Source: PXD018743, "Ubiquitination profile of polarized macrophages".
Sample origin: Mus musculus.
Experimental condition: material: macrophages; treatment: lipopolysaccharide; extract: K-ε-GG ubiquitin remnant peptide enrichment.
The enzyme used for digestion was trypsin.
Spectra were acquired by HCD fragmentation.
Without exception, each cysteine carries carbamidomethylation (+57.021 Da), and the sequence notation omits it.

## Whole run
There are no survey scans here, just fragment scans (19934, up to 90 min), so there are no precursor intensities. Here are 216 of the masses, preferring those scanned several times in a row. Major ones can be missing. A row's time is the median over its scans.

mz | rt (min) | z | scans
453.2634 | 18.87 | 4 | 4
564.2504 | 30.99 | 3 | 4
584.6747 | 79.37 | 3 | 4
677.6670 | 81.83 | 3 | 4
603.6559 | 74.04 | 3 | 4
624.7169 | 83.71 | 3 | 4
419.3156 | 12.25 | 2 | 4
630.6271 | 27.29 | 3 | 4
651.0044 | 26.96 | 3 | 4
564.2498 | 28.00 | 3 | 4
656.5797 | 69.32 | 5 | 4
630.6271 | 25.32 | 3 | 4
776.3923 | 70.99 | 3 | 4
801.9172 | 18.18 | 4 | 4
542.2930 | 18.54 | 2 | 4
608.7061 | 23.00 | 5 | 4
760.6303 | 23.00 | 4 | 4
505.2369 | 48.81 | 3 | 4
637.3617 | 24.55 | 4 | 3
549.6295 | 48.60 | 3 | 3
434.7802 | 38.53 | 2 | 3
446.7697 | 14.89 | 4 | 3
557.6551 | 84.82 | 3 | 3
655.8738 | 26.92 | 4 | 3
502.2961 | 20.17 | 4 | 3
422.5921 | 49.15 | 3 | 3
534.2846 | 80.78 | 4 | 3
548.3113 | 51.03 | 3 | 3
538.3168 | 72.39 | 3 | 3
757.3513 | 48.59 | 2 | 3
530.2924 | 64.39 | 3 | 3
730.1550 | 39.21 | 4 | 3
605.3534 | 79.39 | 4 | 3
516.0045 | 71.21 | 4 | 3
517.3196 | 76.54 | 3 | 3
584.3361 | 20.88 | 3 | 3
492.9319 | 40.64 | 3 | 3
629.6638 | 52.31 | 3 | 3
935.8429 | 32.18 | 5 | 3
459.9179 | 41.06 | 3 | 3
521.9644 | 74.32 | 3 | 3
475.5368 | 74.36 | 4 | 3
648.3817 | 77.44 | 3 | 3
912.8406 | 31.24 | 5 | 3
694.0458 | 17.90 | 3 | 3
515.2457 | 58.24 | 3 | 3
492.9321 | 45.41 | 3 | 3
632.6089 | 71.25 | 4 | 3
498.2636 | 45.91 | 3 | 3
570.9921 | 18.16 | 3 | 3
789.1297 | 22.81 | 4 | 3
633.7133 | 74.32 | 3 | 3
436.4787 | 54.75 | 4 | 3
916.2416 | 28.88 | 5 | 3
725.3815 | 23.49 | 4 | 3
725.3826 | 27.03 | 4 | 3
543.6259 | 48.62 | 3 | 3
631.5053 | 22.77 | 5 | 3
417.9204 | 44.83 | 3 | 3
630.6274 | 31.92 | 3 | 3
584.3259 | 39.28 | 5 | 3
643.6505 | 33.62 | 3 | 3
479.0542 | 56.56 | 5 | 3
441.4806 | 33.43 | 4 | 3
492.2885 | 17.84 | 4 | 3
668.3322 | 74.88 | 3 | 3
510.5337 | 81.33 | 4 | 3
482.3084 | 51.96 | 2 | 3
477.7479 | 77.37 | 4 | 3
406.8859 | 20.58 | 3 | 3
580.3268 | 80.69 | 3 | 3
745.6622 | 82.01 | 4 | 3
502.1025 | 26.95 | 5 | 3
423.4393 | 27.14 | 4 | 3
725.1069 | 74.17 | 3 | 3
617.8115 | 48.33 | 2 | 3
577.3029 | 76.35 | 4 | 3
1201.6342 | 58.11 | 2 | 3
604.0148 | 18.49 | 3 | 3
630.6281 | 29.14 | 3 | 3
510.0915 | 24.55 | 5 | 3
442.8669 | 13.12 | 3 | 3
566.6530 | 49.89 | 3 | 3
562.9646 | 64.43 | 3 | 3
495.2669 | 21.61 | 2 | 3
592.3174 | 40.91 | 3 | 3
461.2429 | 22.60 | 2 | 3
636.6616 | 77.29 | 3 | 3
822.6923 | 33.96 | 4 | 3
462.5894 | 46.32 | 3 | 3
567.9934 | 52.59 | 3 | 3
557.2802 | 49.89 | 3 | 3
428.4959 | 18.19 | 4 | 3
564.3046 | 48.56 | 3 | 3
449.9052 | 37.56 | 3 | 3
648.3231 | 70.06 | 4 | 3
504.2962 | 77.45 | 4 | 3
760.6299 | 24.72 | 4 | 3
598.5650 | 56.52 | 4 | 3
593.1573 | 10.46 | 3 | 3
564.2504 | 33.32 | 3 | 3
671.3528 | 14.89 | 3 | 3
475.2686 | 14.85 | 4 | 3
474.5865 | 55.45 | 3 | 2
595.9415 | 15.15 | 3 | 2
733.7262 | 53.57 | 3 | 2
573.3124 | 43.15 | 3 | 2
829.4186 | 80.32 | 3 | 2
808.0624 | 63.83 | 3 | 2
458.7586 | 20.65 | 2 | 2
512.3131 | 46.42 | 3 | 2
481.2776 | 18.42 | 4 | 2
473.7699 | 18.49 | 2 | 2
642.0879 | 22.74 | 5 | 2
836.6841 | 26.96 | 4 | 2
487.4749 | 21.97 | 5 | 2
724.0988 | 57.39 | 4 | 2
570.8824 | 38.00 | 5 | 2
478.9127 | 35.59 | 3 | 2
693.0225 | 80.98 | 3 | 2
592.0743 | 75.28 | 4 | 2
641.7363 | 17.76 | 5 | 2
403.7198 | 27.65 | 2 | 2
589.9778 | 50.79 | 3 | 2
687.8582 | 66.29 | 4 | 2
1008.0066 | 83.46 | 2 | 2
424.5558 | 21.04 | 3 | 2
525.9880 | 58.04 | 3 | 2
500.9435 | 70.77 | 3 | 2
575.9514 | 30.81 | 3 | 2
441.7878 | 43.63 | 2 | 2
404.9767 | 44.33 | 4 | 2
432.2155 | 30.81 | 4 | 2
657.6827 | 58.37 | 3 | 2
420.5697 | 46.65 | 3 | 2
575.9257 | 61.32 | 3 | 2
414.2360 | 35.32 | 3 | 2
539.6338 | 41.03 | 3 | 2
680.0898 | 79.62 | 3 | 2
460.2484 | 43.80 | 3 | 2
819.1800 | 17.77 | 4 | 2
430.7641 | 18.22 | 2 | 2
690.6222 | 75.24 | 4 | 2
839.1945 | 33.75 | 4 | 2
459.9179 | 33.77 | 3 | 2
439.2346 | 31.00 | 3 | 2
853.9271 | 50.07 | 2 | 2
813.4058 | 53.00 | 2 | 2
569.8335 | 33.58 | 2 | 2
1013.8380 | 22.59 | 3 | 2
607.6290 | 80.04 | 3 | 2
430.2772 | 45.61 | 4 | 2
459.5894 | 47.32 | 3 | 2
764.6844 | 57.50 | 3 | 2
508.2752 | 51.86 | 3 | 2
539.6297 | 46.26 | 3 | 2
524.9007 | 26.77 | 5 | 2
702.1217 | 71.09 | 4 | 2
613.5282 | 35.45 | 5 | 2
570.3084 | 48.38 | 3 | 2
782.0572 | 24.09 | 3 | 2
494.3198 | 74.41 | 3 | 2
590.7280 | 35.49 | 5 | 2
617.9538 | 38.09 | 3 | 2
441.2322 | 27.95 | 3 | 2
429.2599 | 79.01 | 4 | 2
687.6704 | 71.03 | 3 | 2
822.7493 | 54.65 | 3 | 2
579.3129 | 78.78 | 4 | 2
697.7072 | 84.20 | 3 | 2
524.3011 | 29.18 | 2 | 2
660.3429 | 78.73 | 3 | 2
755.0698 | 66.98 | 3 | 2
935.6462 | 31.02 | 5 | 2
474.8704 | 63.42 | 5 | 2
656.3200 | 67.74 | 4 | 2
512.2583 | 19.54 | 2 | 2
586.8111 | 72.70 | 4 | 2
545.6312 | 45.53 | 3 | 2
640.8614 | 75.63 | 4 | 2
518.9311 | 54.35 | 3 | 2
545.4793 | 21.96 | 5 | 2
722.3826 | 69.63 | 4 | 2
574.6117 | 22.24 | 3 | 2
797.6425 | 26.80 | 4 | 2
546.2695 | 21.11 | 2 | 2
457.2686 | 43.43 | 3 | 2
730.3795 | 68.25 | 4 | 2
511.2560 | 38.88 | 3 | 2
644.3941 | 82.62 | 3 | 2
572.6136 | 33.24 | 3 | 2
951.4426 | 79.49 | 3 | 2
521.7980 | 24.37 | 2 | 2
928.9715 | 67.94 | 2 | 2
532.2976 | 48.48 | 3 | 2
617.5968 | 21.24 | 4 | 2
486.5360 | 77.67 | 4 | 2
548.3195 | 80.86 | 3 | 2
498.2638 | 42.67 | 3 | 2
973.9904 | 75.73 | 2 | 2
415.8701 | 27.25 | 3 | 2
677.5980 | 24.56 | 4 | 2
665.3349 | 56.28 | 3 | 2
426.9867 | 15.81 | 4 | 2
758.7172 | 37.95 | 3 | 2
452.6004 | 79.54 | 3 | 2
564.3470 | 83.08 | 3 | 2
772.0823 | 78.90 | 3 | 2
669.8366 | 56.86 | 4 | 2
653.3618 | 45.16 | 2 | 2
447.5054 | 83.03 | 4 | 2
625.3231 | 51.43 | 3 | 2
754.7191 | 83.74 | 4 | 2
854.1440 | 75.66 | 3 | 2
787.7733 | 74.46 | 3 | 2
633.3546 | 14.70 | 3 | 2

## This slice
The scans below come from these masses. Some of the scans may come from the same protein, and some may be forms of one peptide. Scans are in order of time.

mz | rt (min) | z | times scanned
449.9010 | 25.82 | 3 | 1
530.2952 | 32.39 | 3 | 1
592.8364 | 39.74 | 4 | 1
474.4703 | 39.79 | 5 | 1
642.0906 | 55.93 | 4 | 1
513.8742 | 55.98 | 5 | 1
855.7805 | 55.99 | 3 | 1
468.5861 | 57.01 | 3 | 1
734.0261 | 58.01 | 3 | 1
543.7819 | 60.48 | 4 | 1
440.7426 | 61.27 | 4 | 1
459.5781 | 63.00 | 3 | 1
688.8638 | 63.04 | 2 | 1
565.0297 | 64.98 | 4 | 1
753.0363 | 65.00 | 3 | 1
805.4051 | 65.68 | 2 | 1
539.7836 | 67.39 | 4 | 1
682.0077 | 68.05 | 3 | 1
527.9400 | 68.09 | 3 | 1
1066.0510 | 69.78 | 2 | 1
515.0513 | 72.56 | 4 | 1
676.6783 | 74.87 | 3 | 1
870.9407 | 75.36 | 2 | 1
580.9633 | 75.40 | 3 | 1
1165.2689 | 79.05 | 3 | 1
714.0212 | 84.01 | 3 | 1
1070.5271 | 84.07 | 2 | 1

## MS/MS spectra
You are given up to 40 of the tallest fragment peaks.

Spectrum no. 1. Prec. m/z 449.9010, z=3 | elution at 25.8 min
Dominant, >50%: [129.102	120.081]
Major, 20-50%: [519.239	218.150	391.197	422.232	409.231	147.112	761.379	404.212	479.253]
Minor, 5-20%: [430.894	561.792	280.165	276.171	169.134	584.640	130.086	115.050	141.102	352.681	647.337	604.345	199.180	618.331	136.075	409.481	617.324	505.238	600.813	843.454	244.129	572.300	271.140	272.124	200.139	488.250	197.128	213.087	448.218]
Annotation:
147.112 y1
218.150 y2
404.212 y4
519.239 y5
761.379 y6
479.253 y8^2+
600.813 y10^2+
276.171 b2
391.197 b3
488.250 b4
129.102 y1-H2O
130.086 y1-NH3
200.139 y2-H2O
169.134 int. PV-CO
197.128 int. PV
213.087 int. DP
244.129 int. KD
120.081 imm. F
Proposed sequence: FKDPVK[GG]DGEAK, very likely or FK[GG]DPVKDGEAK, long shot
Protein: V-type proton ATPase catalytic subunit A (Atp6v1a, P50516)

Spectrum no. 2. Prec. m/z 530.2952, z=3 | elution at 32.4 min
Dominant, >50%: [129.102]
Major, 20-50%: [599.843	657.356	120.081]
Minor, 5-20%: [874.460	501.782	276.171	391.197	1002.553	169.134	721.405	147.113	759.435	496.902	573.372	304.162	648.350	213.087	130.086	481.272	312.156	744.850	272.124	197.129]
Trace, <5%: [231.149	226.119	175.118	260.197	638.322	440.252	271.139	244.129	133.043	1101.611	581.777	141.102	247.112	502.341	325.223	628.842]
Against scan 1, the neutral mass is about 241.18 Da heavier. The peaks in common include that scan's b2, b3 and y1. Shifted by that mass, divided by the ion's charge: that scan's y6 to 1002.553 (y8 here), y8^2+ to 599.843 (y10^2+ here), y10^2+ to 721.405 (y12^2+ here).
Annotation:
147.113 y1
260.197 y2
573.372 y4
759.435 y6
874.460 y7
1002.553 y8
501.782 y8^2+
599.843 y10^2+
657.356 y11^2+
721.405 y12^2+
481.272 y12^3+
276.171 b2
391.197 b3
129.102 y1-H2O
130.086 y1-NH3
648.350 y11-H2O^2+
169.134 int. PV-CO
197.129 int. PV
213.087 int. DP
244.129 int. KD
312.156 int. DPV
325.223 int. PVK
440.252 int. KDPV
120.081 imm. F
Proposed sequence: FKDPVKDGEAK[GG]IK, near certain
Protein: V-type proton ATPase catalytic subunit A (Atp6v1a, P50516)

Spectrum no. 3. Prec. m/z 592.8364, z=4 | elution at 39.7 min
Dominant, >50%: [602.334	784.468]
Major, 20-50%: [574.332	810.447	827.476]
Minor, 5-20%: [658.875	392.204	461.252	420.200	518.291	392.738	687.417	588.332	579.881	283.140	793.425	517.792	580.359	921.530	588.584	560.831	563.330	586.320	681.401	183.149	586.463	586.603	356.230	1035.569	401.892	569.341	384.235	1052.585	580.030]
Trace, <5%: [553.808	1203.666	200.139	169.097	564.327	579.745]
Annotation:
461.252 y4
574.332 y5
687.417 y6
784.468 y7
392.738 y7^2+
921.530 y8
1035.569 y9
518.291 y9^2+
553.808 y10^2+
1203.666 y11
602.334 y11^2+
401.892 y11^3+
658.875 y12^2+
384.235 b3
580.359 b5
681.401 b6
810.447 b7
1052.585 b8
563.330 b5-NH3
793.425 b7-NH3
517.792 b8-H2O^2+
200.139 a2
588.332 precursor-H2O^4+
588.584 precursor-NH3^4+
169.097 int. PA
283.140 int. PAN
356.230 int. K[GG]L
420.200 int. PANH
586.320 int. TEK[GG]L
Proposed sequence: QVRPVTEK[GG]LPANHPLLTGQR, near certain
Protein: V-type proton ATPase catalytic subunit A (Atp6v1a, P50516)

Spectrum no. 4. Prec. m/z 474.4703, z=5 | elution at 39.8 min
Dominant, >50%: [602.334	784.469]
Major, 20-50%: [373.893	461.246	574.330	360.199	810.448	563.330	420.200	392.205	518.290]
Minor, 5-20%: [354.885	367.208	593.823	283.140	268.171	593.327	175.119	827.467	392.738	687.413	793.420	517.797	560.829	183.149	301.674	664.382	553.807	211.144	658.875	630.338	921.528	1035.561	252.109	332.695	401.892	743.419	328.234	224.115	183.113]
Same neutral mass as scan 3, at another charge and at about the same time. Shared peaks include scan 3's y7^2+, y8, y9, y9^2+, y10^2+, y11^2+, y11^3+ and y12^2+.
Annotation:
175.119 y1
360.199 y3
461.246 y4
574.330 y5
687.413 y6
784.469 y7
392.738 y7^2+
921.528 y8
1035.561 y9
518.290 y9^2+
553.807 y10^2+
602.334 y11^2+
401.892 y11^3+
658.875 y12^2+
810.448 b7
593.327 y11-H2O^2+
593.823 y11-NH3^2+
367.208 b3-NH3
563.330 b5-NH3
664.382 b6-NH3
332.695 b6-NH3^2+
793.420 b7-NH3
183.149 int. LP-CO
211.144 int. LP
224.115 int. NH-CO
252.109 int. NH
283.140 int. PAN
420.200 int. PANH
630.338 int. PANHPL
Proposed sequence: QVRPVTEK[GG]LPANHPLLTGQR, near certain
Protein: V-type proton ATPase catalytic subunit A (Atp6v1a, P50516)

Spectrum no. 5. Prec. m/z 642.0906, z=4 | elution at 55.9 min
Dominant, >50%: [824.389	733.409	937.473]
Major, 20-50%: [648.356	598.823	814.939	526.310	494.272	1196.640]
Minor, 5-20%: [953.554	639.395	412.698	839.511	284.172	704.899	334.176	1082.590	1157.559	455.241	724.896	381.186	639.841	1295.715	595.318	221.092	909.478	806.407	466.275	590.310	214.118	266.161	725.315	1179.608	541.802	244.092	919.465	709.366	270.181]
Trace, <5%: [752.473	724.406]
Annotation:
284.172 y2
526.310 y3
639.395 y4
752.473 y5
839.511 y6
953.554 y7
1082.590 y8
541.802 y8^2+
1196.640 y9
598.823 y9^2+
1295.715 y10
648.356 y10^2+
704.899 y11^2+
733.409 y12^2+
814.939 y13^2+
381.186 b4
494.272 b5
595.318 b6
709.366 b8
824.389 b9
412.698 b9^2+
937.473 b10
1157.559 b12
266.161 y2-H2O
1179.608 y9-NH3
590.310 y9-NH3^2+
639.841 y10-NH3^2+
724.406 y12-H2O^2+
724.896 y12-NH3^2+
919.465 b10-H2O
466.275 a5
909.478 a10
214.118 int. VN
221.092 int. YG
244.092 int. NE
270.181 int. GIV
334.176 int. IYG
Proposed sequence: VGSHITGGDIYGIVNENSLIK[GG]HK, near certain
Protein: V-type proton ATPase catalytic subunit A (Atp6v1a, P50516)

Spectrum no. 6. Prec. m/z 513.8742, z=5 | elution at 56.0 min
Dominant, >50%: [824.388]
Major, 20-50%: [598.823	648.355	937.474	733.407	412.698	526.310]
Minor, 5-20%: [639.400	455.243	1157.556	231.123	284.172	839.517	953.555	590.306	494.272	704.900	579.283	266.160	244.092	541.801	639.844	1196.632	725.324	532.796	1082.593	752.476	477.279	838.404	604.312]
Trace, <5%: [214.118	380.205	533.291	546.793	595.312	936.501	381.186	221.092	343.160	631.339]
The same neutral mass as scan 5, in a different charge state and at about the same time. The peaks in common include scan 5's y7, y8, y8^2+, y9, y9^2+, y10^2+, y11^2+ and y12^2+.
Annotation:
284.172 y2
526.310 y3
639.400 y4
752.476 y5
839.517 y6
953.555 y7
477.279 y7^2+
1082.593 y8
541.801 y8^2+
1196.632 y9
598.823 y9^2+
648.355 y10^2+
704.900 y11^2+
733.407 y12^2+
381.186 b4
494.272 b5
824.388 b9
412.698 b9^2+
937.474 b10
1157.556 b12
579.283 b12^2+
266.160 y2-H2O
532.796 y8-H2O^2+
533.291 y8-NH3^2+
590.306 y9-NH3^2+
639.844 y10-NH3^2+
214.118 int. VN
221.092 int. YG
244.092 int. NE
343.160 int. VNE
380.205 int. K[GG]H
Proposed sequence: VGSHITGGDIYGIVNENSLIK[GG]HK, near certain
Protein: V-type proton ATPase catalytic subunit A (Atp6v1a, P50516)

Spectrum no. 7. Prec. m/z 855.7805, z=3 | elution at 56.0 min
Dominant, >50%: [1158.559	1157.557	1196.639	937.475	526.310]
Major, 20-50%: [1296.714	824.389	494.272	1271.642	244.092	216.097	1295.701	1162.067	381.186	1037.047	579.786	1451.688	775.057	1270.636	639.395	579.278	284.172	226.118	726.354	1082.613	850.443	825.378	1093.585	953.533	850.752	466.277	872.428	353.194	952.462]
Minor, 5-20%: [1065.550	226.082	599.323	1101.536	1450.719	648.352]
The same neutral mass as scan 5, in a different charge state and at about the same time. Recurring here: that scan's b10, b12, y2, y3, y4, y9, y10 and y10^2+.
Annotation:
284.172 y2
526.310 y3
639.395 y4
1196.639 y9
1295.701 y10
648.352 y10^2+
381.186 b4
494.272 b5
824.389 b9
937.475 b10
1157.557 b12
579.278 b12^2+
1270.636 b13
226.118 b3-H2O
353.194 a4
466.277 a5
216.097 int. TGG
226.082 int. NE-H2O
244.092 int. NE
1158.559 b12 13C
1271.642 b13 13C
1296.714 y10 13C
Proposed sequence: VGSHITGGDIYGIVNENSLIK[GG]HK, very likely
Protein: V-type proton ATPase catalytic subunit A (Atp6v1a, P50516)

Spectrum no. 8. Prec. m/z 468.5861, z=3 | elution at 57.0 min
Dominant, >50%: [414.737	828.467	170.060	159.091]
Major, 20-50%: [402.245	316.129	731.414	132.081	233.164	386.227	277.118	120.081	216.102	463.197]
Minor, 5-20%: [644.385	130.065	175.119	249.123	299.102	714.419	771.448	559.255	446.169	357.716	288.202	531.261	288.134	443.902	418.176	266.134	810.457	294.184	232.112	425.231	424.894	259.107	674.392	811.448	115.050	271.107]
Annotation:
175.119 y1
288.202 y2
402.245 y3
644.385 y4
731.414 y5
828.467 y6
414.737 y6^2+
316.129 b2
463.197 b3
810.457 y6-H2O
811.448 y6-NH3
288.134 a2
249.123 int. EF-CO
259.107 int. EF-H2O
277.118 int. EF
120.081 imm. F
159.091 imm. W
Proposed sequence: WEFIPSK[GG]NLR, near certain
Protein: V-type proton ATPase catalytic subunit A (Atp6v1a, P50516)

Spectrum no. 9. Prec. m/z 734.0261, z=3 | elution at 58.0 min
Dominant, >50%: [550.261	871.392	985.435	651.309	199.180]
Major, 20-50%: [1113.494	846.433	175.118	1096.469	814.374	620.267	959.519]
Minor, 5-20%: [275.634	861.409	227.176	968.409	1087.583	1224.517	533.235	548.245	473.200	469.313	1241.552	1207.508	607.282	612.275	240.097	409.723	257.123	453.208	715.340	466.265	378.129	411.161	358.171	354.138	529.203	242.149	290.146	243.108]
Annotation:
175.118 y1
290.146 y2
453.208 y3
550.261 y4
275.634 y4^2+
651.309 y5
814.374 y6
871.392 y7
985.435 y8
1113.494 y9
1241.552 y10
227.176 b2
469.313 b3
846.433 b6
959.519 b7
1087.583 b8
533.235 y4-NH3
968.409 y8-NH3
1096.469 y9-NH3
548.245 y9-H2O^2+
1224.517 y10-NH3
612.275 y10-H2O^2+
199.180 a2
242.149 int. LQ
243.108 int. QN
257.123 int. QQ
358.171 int. K[GG]D
378.129 int. DDF
473.200 int. K[GG]DD
620.267 int. K[GG]DDF
Proposed sequence: LIK[GG]DDFLQQNGYTPYDR, near certain
Protein: V-type proton ATPase catalytic subunit A (Atp6v1a, P50516)

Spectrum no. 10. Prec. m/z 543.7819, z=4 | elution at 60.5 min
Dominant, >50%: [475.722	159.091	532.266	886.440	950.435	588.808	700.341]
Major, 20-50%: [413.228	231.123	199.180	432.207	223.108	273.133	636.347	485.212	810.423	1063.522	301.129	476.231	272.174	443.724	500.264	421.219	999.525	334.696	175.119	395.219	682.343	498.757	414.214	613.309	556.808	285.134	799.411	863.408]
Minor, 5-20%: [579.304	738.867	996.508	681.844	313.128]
Annotation:
175.119 y1
485.212 y3
613.309 y4
700.341 y5
863.408 y6
432.207 y6^2+
950.435 y7
475.722 y7^2+
1063.522 y8
532.266 y8^2+
588.808 y9^2+
681.844 y10^2+
738.867 y11^2+
413.228 b3
810.423 b7
996.508 b8
498.757 b8^2+
421.219 y3-CH4SO
636.347 y5-CH4SO
682.343 y5-H2O
799.411 y6-CH4SO
886.440 y7-CH4SO
443.724 y7-CH4SO^2+
999.525 y8-CH4SO
500.264 y8-CH4SO^2+
556.808 y9-CH4SO^2+
395.219 b3-H2O
579.304 b5-H2O
273.133 int. NW-CO
285.134 int. HF
301.129 int. NW
414.214 int. NWL
159.091 imm. W
Proposed sequence: KHFPSVNWLISYSKYM[Oxidation]R, near certain
Protein: V-type proton ATPase catalytic subunit A (Atp6v1a, P50516)

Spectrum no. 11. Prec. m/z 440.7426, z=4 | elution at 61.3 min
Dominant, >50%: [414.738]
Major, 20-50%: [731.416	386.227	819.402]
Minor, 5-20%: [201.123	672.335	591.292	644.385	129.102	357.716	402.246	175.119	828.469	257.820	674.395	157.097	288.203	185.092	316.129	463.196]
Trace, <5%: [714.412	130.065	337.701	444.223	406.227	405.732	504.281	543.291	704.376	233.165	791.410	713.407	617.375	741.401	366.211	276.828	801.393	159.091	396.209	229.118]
Relative to scan 8, the neutral mass is about 356.20 Da heavier. The peaks in common include that scan's y1, y2, y3, y4, y5, y6 and y6^2+. Moved by the same mass: that scan's b2 to 672.335 (b5 here), b3 to 819.402 (b6 here).
Annotation:
175.119 y1
288.203 y2
402.246 y3
644.385 y4
731.416 y5
366.211 y5^2+
828.469 y6
414.738 y6^2+
276.828 y6^3+
229.118 b2
543.291 b4
672.335 b5
819.402 b6
713.407 y5-H2O
405.732 y6-H2O^2+
406.227 y6-NH3^2+
801.393 b6-H2O
201.123 a2
791.410 a6
157.097 int. PS-CO
185.092 int. PS
316.129 int. WE
444.223 int. KWE
463.196 int. WEF
591.292 int. KWEF
159.091 imm. W
Proposed sequence: DIKWEFIPSK[GG]NLR, near certain
Protein: V-type proton ATPase catalytic subunit A (Atp6v1a, P50516)

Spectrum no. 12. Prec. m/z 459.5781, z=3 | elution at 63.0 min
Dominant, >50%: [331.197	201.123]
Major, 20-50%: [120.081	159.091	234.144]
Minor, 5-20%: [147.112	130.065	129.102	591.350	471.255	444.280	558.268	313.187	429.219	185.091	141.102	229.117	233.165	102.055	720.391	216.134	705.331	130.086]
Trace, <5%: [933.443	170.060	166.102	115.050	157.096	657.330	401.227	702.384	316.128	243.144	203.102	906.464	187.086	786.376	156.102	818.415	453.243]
Annotation:
147.112 y1
234.144 y2
331.197 y3
166.102 y3^2+
444.280 y4
591.350 y5
720.391 y6
906.464 y7
229.117 b2
471.255 b3
657.330 b4
786.376 b5
933.443 b6
129.102 y1-H2O
130.086 y1-NH3
216.134 y2-H2O
313.187 y3-H2O
157.096 y3-H2O^2+
702.384 y6-H2O
453.243 b3-H2O
201.123 a2
185.091 int. PS
316.128 int. WE
558.268 int. K[GG]WE
705.331 int. K[GG]WEF
102.055 imm. E
120.081 imm. F
159.091 imm. W
Proposed sequence: DIK[GG]WEFIPSK, near certain
Protein: V-type proton ATPase catalytic subunit A (Atp6v1a, P50516)

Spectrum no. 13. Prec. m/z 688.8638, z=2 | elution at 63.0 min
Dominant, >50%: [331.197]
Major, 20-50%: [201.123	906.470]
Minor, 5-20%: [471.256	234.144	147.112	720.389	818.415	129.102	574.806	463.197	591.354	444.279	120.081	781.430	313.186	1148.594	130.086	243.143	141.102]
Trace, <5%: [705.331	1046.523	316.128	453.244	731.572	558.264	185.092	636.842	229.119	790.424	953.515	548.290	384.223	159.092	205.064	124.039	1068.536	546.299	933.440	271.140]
The same neutral mass as scan 12, in a different charge state and at about the same time. Recurring here: scan 12's b6, y1, y2, y3, y4, y5, y6 and y7.
Annotation:
147.112 y1
234.144 y2
331.197 y3
444.279 y4
591.354 y5
720.389 y6
906.470 y7
1148.594 y8
574.806 y8^2+
229.119 b2
471.256 b3
933.440 b6
1046.523 b7
129.102 y1-H2O
130.086 y1-NH3
313.186 y3-H2O
453.244 b3-H2O
201.123 a2
185.092 int. PS
316.128 int. WE
463.197 int. WEF
558.264 int. K[GG]WE
705.331 int. K[GG]WEF
120.081 imm. F
159.092 imm. W
Proposed sequence: DIK[GG]WEFIPSK, near certain
Protein: V-type proton ATPase catalytic subunit A (Atp6v1a, P50516)

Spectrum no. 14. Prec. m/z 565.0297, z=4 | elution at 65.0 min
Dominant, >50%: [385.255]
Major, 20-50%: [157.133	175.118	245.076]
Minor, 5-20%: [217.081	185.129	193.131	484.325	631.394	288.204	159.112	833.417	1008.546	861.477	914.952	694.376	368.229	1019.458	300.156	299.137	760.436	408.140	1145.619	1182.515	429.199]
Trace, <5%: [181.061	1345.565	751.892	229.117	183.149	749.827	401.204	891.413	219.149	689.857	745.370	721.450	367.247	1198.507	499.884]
Annotation:
175.118 y1
288.204 y2
385.255 y3
193.131 y3^2+
484.325 y4
631.394 y5
760.436 y6
861.477 y7
1008.546 y8
1145.619 y9
694.376 y10^2+
751.892 y11^2+
833.417 y12^2+
914.952 y13^2+
185.129 b2
300.156 b3
429.199 b4
499.884 b11^3+
367.247 y3-H2O
368.229 y3-NH3
157.133 a2
401.204 a4
217.081 int. DE-CO
229.117 int. LD
245.076 int. DE
408.140 int. DEY
Proposed sequence: ALDEYYDK[GG]HFTEFVPLR, near certain
Protein: V-type proton ATPase catalytic subunit A (Atp6v1a, P50516)

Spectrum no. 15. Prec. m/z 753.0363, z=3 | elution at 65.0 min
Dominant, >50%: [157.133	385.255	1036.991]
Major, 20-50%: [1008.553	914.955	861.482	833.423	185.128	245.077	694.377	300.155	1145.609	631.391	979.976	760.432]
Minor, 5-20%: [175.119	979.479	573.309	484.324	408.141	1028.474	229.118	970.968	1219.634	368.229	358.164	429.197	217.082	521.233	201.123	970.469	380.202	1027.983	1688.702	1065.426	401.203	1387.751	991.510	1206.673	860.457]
The same neutral mass as scan 14, at another charge and at about the same time. The peaks in common include that scan's y5, y6, y7, y8, y9, y10^2+, y12^2+ and y13^2+.
Annotation:
175.119 y1
385.255 y3
484.324 y4
631.391 y5
760.432 y6
861.482 y7
1008.553 y8
1145.609 y9
573.309 y9^2+
1387.751 y10
694.377 y10^2+
833.423 y12^2+
914.955 y13^2+
979.479 y14^2+
1036.991 y15^2+
185.128 b2
300.155 b3
429.197 b4
368.229 y3-NH3
970.469 y14-H2O^2+
970.968 y14-NH3^2+
1027.983 y15-H2O^2+
1028.474 y15-NH3^2+
157.133 a2
401.203 a4
201.123 int. LD-CO
217.082 int. DE-CO
229.118 int. LD
245.077 int. DE
380.202 int. K[GG]H
408.141 int. DEY
521.233 int. YDK[GG]
979.976 y14^2+ 13C
Proposed sequence: ALDEYYDK[GG]HFTEFVPLR, near certain
Protein: V-type proton ATPase catalytic subunit A (Atp6v1a, P50516)

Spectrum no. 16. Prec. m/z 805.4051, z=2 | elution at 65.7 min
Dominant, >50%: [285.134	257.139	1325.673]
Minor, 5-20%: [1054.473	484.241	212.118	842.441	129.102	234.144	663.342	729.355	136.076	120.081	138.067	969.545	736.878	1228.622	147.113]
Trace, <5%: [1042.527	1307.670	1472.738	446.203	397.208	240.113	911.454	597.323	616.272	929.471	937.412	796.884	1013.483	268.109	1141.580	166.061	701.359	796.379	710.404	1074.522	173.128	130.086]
Annotation:
147.113 y1
234.144 y2
397.208 y3
484.241 y4
597.323 y5
710.404 y6
1042.527 y8
1141.580 y9
1228.622 y10
1325.673 y11
663.342 y11^2+
1472.738 y12
736.878 y12^2+
285.134 b2
1013.483 b8
129.102 y1-H2O
130.086 y1-NH3
911.454 y7-NH3
1307.670 y11-H2O
257.139 a2
796.884 precursor-NH3^2+
446.203 int. NW[Dioxidation]L
616.272 int. PSVNW[Dioxidation]
729.355 int. PSVNW[Dioxidation]L
120.081 imm. F
136.076 imm. Y
Proposed sequence: HFPSVNW[Dioxidation]LISYSK, very likely
Protein: V-type proton ATPase catalytic subunit A (Atp6v1a, P50516)

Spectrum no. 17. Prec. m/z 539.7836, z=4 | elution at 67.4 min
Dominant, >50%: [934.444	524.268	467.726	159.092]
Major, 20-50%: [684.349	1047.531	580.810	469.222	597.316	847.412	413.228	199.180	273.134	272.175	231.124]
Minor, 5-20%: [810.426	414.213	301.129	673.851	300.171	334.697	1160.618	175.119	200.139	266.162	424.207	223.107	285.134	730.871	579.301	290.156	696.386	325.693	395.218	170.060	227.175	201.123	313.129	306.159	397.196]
Compared with scan 10, the neutral mass is about 15.99 Da lighter. Shared peaks include that scan's b3, b7 and y1. Shifted by that mass, divided by the ion's charge: scan 10's y3 to 469.222, y5 to 684.349, y6 to 847.412, y6^2+ to 424.207, y7 to 934.444.
Annotation:
175.119 y1
306.159 y2
469.222 y3
684.349 y5
847.412 y6
424.207 y6^2+
934.444 y7
467.726 y7^2+
1047.531 y8
524.268 y8^2+
1160.618 y9
580.810 y9^2+
673.851 y10^2+
730.871 y11^2+
266.162 b2
413.228 b3
597.316 b5
696.386 b6
810.426 b7
395.218 b3-H2O
579.301 b5-H2O
290.156 b5-H2O^2+
199.180 int. LI-CO
201.123 int. IS
227.175 int. LI
272.175 int. WL-CO
273.134 int. NW-CO
285.134 int. HF
300.171 int. WL
301.129 int. NW
414.213 int. NWL
159.092 imm. W
Proposed sequence: KHFPSVNWLISYSKYMR, near certain
Protein: V-type proton ATPase catalytic subunit A (Atp6v1a, P50516)

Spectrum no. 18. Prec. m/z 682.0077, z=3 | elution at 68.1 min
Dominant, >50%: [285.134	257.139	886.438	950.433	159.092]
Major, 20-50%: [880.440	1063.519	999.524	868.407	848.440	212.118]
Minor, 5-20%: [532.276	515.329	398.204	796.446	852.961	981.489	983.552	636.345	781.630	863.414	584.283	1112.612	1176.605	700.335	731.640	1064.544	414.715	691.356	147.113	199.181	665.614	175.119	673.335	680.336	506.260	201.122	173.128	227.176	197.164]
Compared with scan 10, this peptide measures about 128.10 Da lighter. Shared peaks include scan 10's y1, y5, y6, y7 and y8. Shifted by that mass: scan 10's b3 to 285.134 (b2 here), b8 to 868.407 (b7 here).
Annotation:
175.119 y1
700.335 y5
863.414 y6
950.433 y7
1063.519 y8
1176.605 y9
880.440 y14^2+
285.134 b2
868.407 b7
981.489 b8
636.345 y5-CH4SO
886.438 y7-CH4SO
999.524 y8-CH4SO
1112.612 y9-CH4SO
673.335 y10-NH3^2+
848.440 y14-CH4SO^2+
257.139 a2
173.128 int. IS-CO
199.181 int. LI-CO
201.122 int. IS
227.176 int. LI
398.204 int. PSVN
584.283 int. PSVNW
159.092 imm. W
Proposed sequence: HFPSVNWLISYSKYM[Oxidation]R, very likely
Protein: V-type proton ATPase catalytic subunit A (Atp6v1a, P50516)

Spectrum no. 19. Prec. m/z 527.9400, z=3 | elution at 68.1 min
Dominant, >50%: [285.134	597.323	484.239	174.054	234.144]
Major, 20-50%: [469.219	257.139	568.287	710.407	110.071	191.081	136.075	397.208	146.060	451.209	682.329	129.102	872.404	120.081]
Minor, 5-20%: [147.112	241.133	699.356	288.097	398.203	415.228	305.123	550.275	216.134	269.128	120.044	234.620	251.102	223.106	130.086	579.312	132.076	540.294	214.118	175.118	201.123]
Compared with scan 16, this peptide measures about 28.00 Da lighter. Shared peaks include that scan's b2, y1, y2, y3, y4, y5 and y6.
Annotation:
147.112 y1
234.144 y2
397.208 y3
484.239 y4
597.323 y5
710.407 y6
285.134 b2
469.219 b4
568.287 b5
682.329 b6
872.404 b7
129.102 y1-H2O
130.086 y1-NH3
216.134 y2-H2O
579.312 y5-H2O
451.209 b4-H2O
550.275 b5-H2O
257.139 a2
540.294 a5
201.123 int. IS
214.118 int. VN
223.106 int. SY-CO
251.102 int. SY
305.123 int. NW[Trp->Kynurenin]
398.203 int. PSVN
110.071 imm. H
120.081 imm. F
136.075 imm. Y
Proposed sequence: HFPSVNW[Trp->Kynurenin]LISYSK, very likely
Protein: V-type proton ATPase catalytic subunit A (Atp6v1a, P50516)

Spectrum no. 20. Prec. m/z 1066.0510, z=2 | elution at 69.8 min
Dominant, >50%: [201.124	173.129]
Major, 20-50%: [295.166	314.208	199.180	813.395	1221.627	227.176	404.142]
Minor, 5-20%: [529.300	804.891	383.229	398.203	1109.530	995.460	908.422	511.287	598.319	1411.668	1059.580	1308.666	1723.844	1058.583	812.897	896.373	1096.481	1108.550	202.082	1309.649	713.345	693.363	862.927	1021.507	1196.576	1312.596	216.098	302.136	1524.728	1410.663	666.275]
Annotation:
295.166 y2
201.124 b2
314.208 b3
529.300 b5
1058.583 b9
1308.666 b11
812.897 b14^2+
1723.844 b15
383.229 b4-H2O
511.287 b5-H2O
598.319 b6-H2O
173.129 a2
199.180 int. II-CO
202.082 int. SN
216.098 int. SQ
227.176 int. II
302.136 int. SDV
404.142 int. SNSD
1059.580 b9 13C
Proposed sequence: TVISQSLSK[GG]YSNSDVIIY, near certain
Protein: V-type proton ATPase catalytic subunit A (Atp6v1a, P50516)

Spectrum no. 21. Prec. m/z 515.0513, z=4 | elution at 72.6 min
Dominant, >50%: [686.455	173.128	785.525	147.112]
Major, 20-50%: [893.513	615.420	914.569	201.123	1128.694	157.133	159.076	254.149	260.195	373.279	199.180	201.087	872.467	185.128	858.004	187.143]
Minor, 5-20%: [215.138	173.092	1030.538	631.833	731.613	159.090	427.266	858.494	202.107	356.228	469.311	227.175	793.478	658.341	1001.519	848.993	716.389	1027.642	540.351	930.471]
Annotation:
147.112 y1
260.195 y2
373.279 y3
187.143 y3^2+
615.420 y4
686.455 y5
785.525 y6
914.569 y7
1027.642 y8
1128.694 y9
793.478 y13^2+
858.004 y14^2+
893.513 y15^2+
159.076 b2
1030.538 b10
848.993 y14-H2O^2+
254.149 b3-H2O
157.133 int. LA-CO
173.092 int. AE-CO
173.128 int. SL-CO
185.128 int. LA
199.180 int. LI-CO
201.087 int. AE
201.123 int. SL
215.138 int. IT
227.175 int. LI
356.228 int. K[GG]L
427.266 int. AK[GG]L
469.311 int. K[GG]LI
540.351 int. AK[GG]LI
Proposed sequence: ASLAETDKITLEVAK[GG]LIK, near certain
Protein: V-type proton ATPase catalytic subunit A (Atp6v1a, P50516)

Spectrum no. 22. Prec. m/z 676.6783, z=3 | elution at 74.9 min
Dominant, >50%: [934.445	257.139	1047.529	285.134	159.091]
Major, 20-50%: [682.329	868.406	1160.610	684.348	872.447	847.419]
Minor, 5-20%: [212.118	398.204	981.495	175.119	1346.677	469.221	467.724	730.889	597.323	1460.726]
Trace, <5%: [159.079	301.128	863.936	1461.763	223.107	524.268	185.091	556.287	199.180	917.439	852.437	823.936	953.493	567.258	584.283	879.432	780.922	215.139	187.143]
Against scan 18, the neutral mass is about 15.99 Da lighter. Shared peaks include that scan's b2, b7, b8 and y1. Moved by the same mass: scan 18's y5 to 684.348, y6 to 847.419, y7 to 934.445, y8 to 1047.529, y9 to 1160.610.
Annotation:
175.119 y1
597.323 y4
684.348 y5
847.419 y6
934.445 y7
467.724 y7^2+
1047.529 y8
524.268 y8^2+
1160.610 y9
1346.677 y10
1460.726 y11
872.447 y14^2+
285.134 b2
469.221 b4
682.329 b6
868.406 b7
981.495 b8
863.936 y14-NH3^2+
257.139 a2
953.493 a8
185.091 int. PS
301.128 int. NW
398.204 int. PSVN
584.283 int. PSVNW
159.091 imm. W
Proposed sequence: HFPSVNWLISYSKYMR, near certain
Protein: V-type proton ATPase catalytic subunit A (Atp6v1a, P50516)

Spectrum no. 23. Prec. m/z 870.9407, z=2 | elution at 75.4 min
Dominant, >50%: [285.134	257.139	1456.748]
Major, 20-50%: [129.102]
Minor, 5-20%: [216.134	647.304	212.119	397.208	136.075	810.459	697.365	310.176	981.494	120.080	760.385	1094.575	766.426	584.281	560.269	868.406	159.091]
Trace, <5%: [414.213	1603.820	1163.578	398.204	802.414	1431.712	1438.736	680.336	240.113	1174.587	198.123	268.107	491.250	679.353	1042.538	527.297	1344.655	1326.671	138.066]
Compared with scan 22, the neutral mass is about 287.15 Da lighter. The peaks in common include that scan's b2, b7 and b8. Moved by the same mass: that scan's y4 to 310.176 (y2 here), y5 to 397.208 (y3 here), y6 to 560.269 (y4 here), y7 to 647.304 (y5 here), y8 to 760.385 (y6 here).
Annotation:
310.176 y2
397.208 y3
560.269 y4
647.304 y5
760.385 y6
1456.748 y12
1603.820 y13
802.414 y13^2+
285.134 b2
868.406 b7
981.494 b8
491.250 b8^2+
1094.575 b9
1344.655 b11
1431.712 b12
1438.736 y12-H2O
1326.671 b11-H2O
257.139 a2
198.123 int. SK-H2O
216.134 int. SK
398.204 int. PSVN
414.213 int. NWL
527.297 int. NWLI
584.281 int. PSVNW
697.365 int. PSVNWL
120.080 imm. F
136.075 imm. Y
159.091 imm. W
Proposed sequence: HFPSVNWLISYSKY, near certain
Protein: V-type proton ATPase catalytic subunit A (Atp6v1a, P50516)

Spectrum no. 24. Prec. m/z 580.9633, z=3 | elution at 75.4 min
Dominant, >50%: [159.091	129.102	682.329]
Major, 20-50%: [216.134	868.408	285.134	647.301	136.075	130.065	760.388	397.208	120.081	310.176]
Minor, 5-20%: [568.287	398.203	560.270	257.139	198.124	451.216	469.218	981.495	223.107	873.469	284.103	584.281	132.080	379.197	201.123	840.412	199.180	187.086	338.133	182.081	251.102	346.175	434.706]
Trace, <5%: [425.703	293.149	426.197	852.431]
The same neutral mass as scan 23, at another charge and at about the same time. Shared peaks include that scan's b2, b7, b8, y2, y3, y4, y5 and y6.
Annotation:
182.081 y1
310.176 y2
397.208 y3
560.270 y4
647.301 y5
760.388 y6
873.469 y7
285.134 b2
469.218 b4
568.287 b5
682.329 b6
868.408 b7
434.706 b7^2+
981.495 b8
293.149 y2-NH3
379.197 y3-H2O
425.703 b7-H2O^2+
426.197 b7-NH3^2+
257.139 a2
840.412 a7
198.124 int. SK-H2O
201.123 int. IS
216.134 int. SK
223.107 int. SY-CO
251.102 int. SY
338.133 int. SYS
398.203 int. PSVN
451.216 int. ISYS
584.281 int. PSVNW
120.081 imm. F
136.075 imm. Y
159.091 imm. W
Proposed sequence: HFPSVNWLISYSKY, near certain
Protein: V-type proton ATPase catalytic subunit A (Atp6v1a, P50516)

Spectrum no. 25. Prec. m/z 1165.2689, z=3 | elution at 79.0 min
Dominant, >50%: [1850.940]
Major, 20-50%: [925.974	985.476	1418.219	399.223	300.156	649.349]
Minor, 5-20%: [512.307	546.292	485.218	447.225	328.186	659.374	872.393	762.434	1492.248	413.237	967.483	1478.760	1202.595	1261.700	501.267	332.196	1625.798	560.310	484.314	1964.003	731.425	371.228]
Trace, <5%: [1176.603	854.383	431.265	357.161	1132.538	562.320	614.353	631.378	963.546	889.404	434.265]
Annotation:
434.265 y4
562.320 y5
649.349 y6
762.434 y7
1261.700 y11
1478.760 y13
1850.940 y17
925.974 y17^2+
1418.219 y27^2+
328.186 b3
399.223 b4
512.307 b5
659.374 b6
371.228 a4
484.314 a5
631.378 a6
300.156 int. LDA
332.196 int. ALF
357.161 int. PCV
413.237 int. LDAL
447.225 int. DALF
485.218 int. PCVQ
Proposed sequence: VLDALFPCVQGGTTAIPGAFGCGK[GG]TVISQSLSK, very likely
Protein: V-type proton ATPase catalytic subunit A (Atp6v1a, P50516)

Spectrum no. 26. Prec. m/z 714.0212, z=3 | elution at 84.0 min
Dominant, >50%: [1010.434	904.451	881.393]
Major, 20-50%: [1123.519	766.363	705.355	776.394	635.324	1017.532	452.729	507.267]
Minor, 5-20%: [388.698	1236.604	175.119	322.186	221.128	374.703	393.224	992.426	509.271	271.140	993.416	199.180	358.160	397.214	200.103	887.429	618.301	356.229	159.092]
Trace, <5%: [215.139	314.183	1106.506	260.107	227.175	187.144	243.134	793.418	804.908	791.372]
Annotation:
175.119 y1
322.186 y2
393.224 y3
507.267 y4
635.324 y5
766.363 y6
881.393 y7
1010.434 y8
1123.519 y9
1236.604 y10
356.229 b2
705.355 b5
776.394 b6
388.698 b6^2+
904.451 b7
452.729 b7^2+
1017.532 b8
509.271 b8^2+
618.301 y5-NH3
992.426 y8-H2O
993.416 y8-NH3
791.372 y13-NH3^2+
887.429 b7-NH3
199.180 int. LL-CO
200.103 int. AQ
215.139 int. LE-CO
227.175 int. LL
243.134 int. LE
260.107 int. MQ
314.183 int. K[GG]A
358.160 int. LED
Proposed sequence: IK[GG]ADYAQLLEDMQNAFR, near certain
Protein: V-type proton ATPase catalytic subunit A (Atp6v1a, P50516)

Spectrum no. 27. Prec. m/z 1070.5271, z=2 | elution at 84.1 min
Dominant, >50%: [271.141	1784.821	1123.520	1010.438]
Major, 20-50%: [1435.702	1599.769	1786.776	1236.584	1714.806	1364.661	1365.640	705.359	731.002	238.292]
The same neutral mass as scan 26, at another charge and at about the same time. Shared peaks include scan 26's b5, y8 and y9.
Annotation:
1010.438 y8
1123.520 y9
1364.661 y11
1435.702 y12
1784.821 y15
705.359 b5
Proposed sequence: IK[GG]ADYAQLLEDMQNAFR, very likely
Protein: V-type proton ATPase catalytic subunit A (Atp6v1a, P50516)

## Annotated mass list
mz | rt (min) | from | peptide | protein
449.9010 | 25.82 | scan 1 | FKDPVK[GG]DGEAK (site uncertain) | Atp6v1a
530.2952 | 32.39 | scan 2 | FKDPVKDGEAK[GG]IK | Atp6v1a
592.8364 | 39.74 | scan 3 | QVRPVTEK[GG]LPANHPLLTGQR | Atp6v1a
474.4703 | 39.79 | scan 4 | QVRPVTEK[GG]LPANHPLLTGQR | Atp6v1a
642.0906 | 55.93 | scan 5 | VGSHITGGDIYGIVNENSLIK[GG]HK | Atp6v1a
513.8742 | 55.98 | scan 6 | VGSHITGGDIYGIVNENSLIK[GG]HK | Atp6v1a
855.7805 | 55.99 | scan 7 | VGSHITGGDIYGIVNENSLIK[GG]HK | Atp6v1a
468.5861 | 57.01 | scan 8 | WEFIPSK[GG]NLR | Atp6v1a
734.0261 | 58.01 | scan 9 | LIK[GG]DDFLQQNGYTPYDR | Atp6v1a
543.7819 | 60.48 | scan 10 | KHFPSVNWLISYSKYM[Oxidation]R | Atp6v1a
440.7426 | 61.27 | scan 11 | DIKWEFIPSK[GG]NLR | Atp6v1a
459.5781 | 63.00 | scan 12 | DIK[GG]WEFIPSK | Atp6v1a
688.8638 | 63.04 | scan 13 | DIK[GG]WEFIPSK | Atp6v1a
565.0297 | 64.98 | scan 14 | ALDEYYDK[GG]HFTEFVPLR | Atp6v1a
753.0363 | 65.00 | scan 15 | ALDEYYDK[GG]HFTEFVPLR | Atp6v1a
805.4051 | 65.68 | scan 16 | HFPSVNW[Dioxidation]LISYSK | Atp6v1a
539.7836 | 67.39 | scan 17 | KHFPSVNWLISYSKYMR | Atp6v1a
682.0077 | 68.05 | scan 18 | HFPSVNWLISYSKYM[Oxidation]R | Atp6v1a
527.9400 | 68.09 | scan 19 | HFPSVNW[Trp->Kynurenin]LISYSK | Atp6v1a
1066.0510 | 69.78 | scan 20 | TVISQSLSK[GG]YSNSDVIIY | Atp6v1a
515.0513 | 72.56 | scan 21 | ASLAETDKITLEVAK[GG]LIK | Atp6v1a
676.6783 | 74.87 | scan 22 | HFPSVNWLISYSKYMR | Atp6v1a
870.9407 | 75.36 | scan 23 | HFPSVNWLISYSKY | Atp6v1a
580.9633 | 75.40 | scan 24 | HFPSVNWLISYSKY | Atp6v1a
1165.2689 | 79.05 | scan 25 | VLDALFPCVQGGTTAIPGAFGCGK[GG]TVISQSLSK | Atp6v1a
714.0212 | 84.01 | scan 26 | IK[GG]ADYAQLLEDMQNAFR | Atp6v1a
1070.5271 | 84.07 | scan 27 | IK[GG]ADYAQLLEDMQNAFR | Atp6v1a

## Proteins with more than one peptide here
- Scans 1, 2, 3, 4, 5, 6, 7, 8, 9, 10, 11, 12, 13, 14, 15, 16, 17, 18, 19, 20, 21, 22, 23, 24, 25, 26 and 27: 17 peptides of V-type proton ATPase catalytic subunit A (Atp6v1a, P50516). These scans cover residues 130-165, 213-274, 443-476, 499-530 and 586-613 of its 617 residues.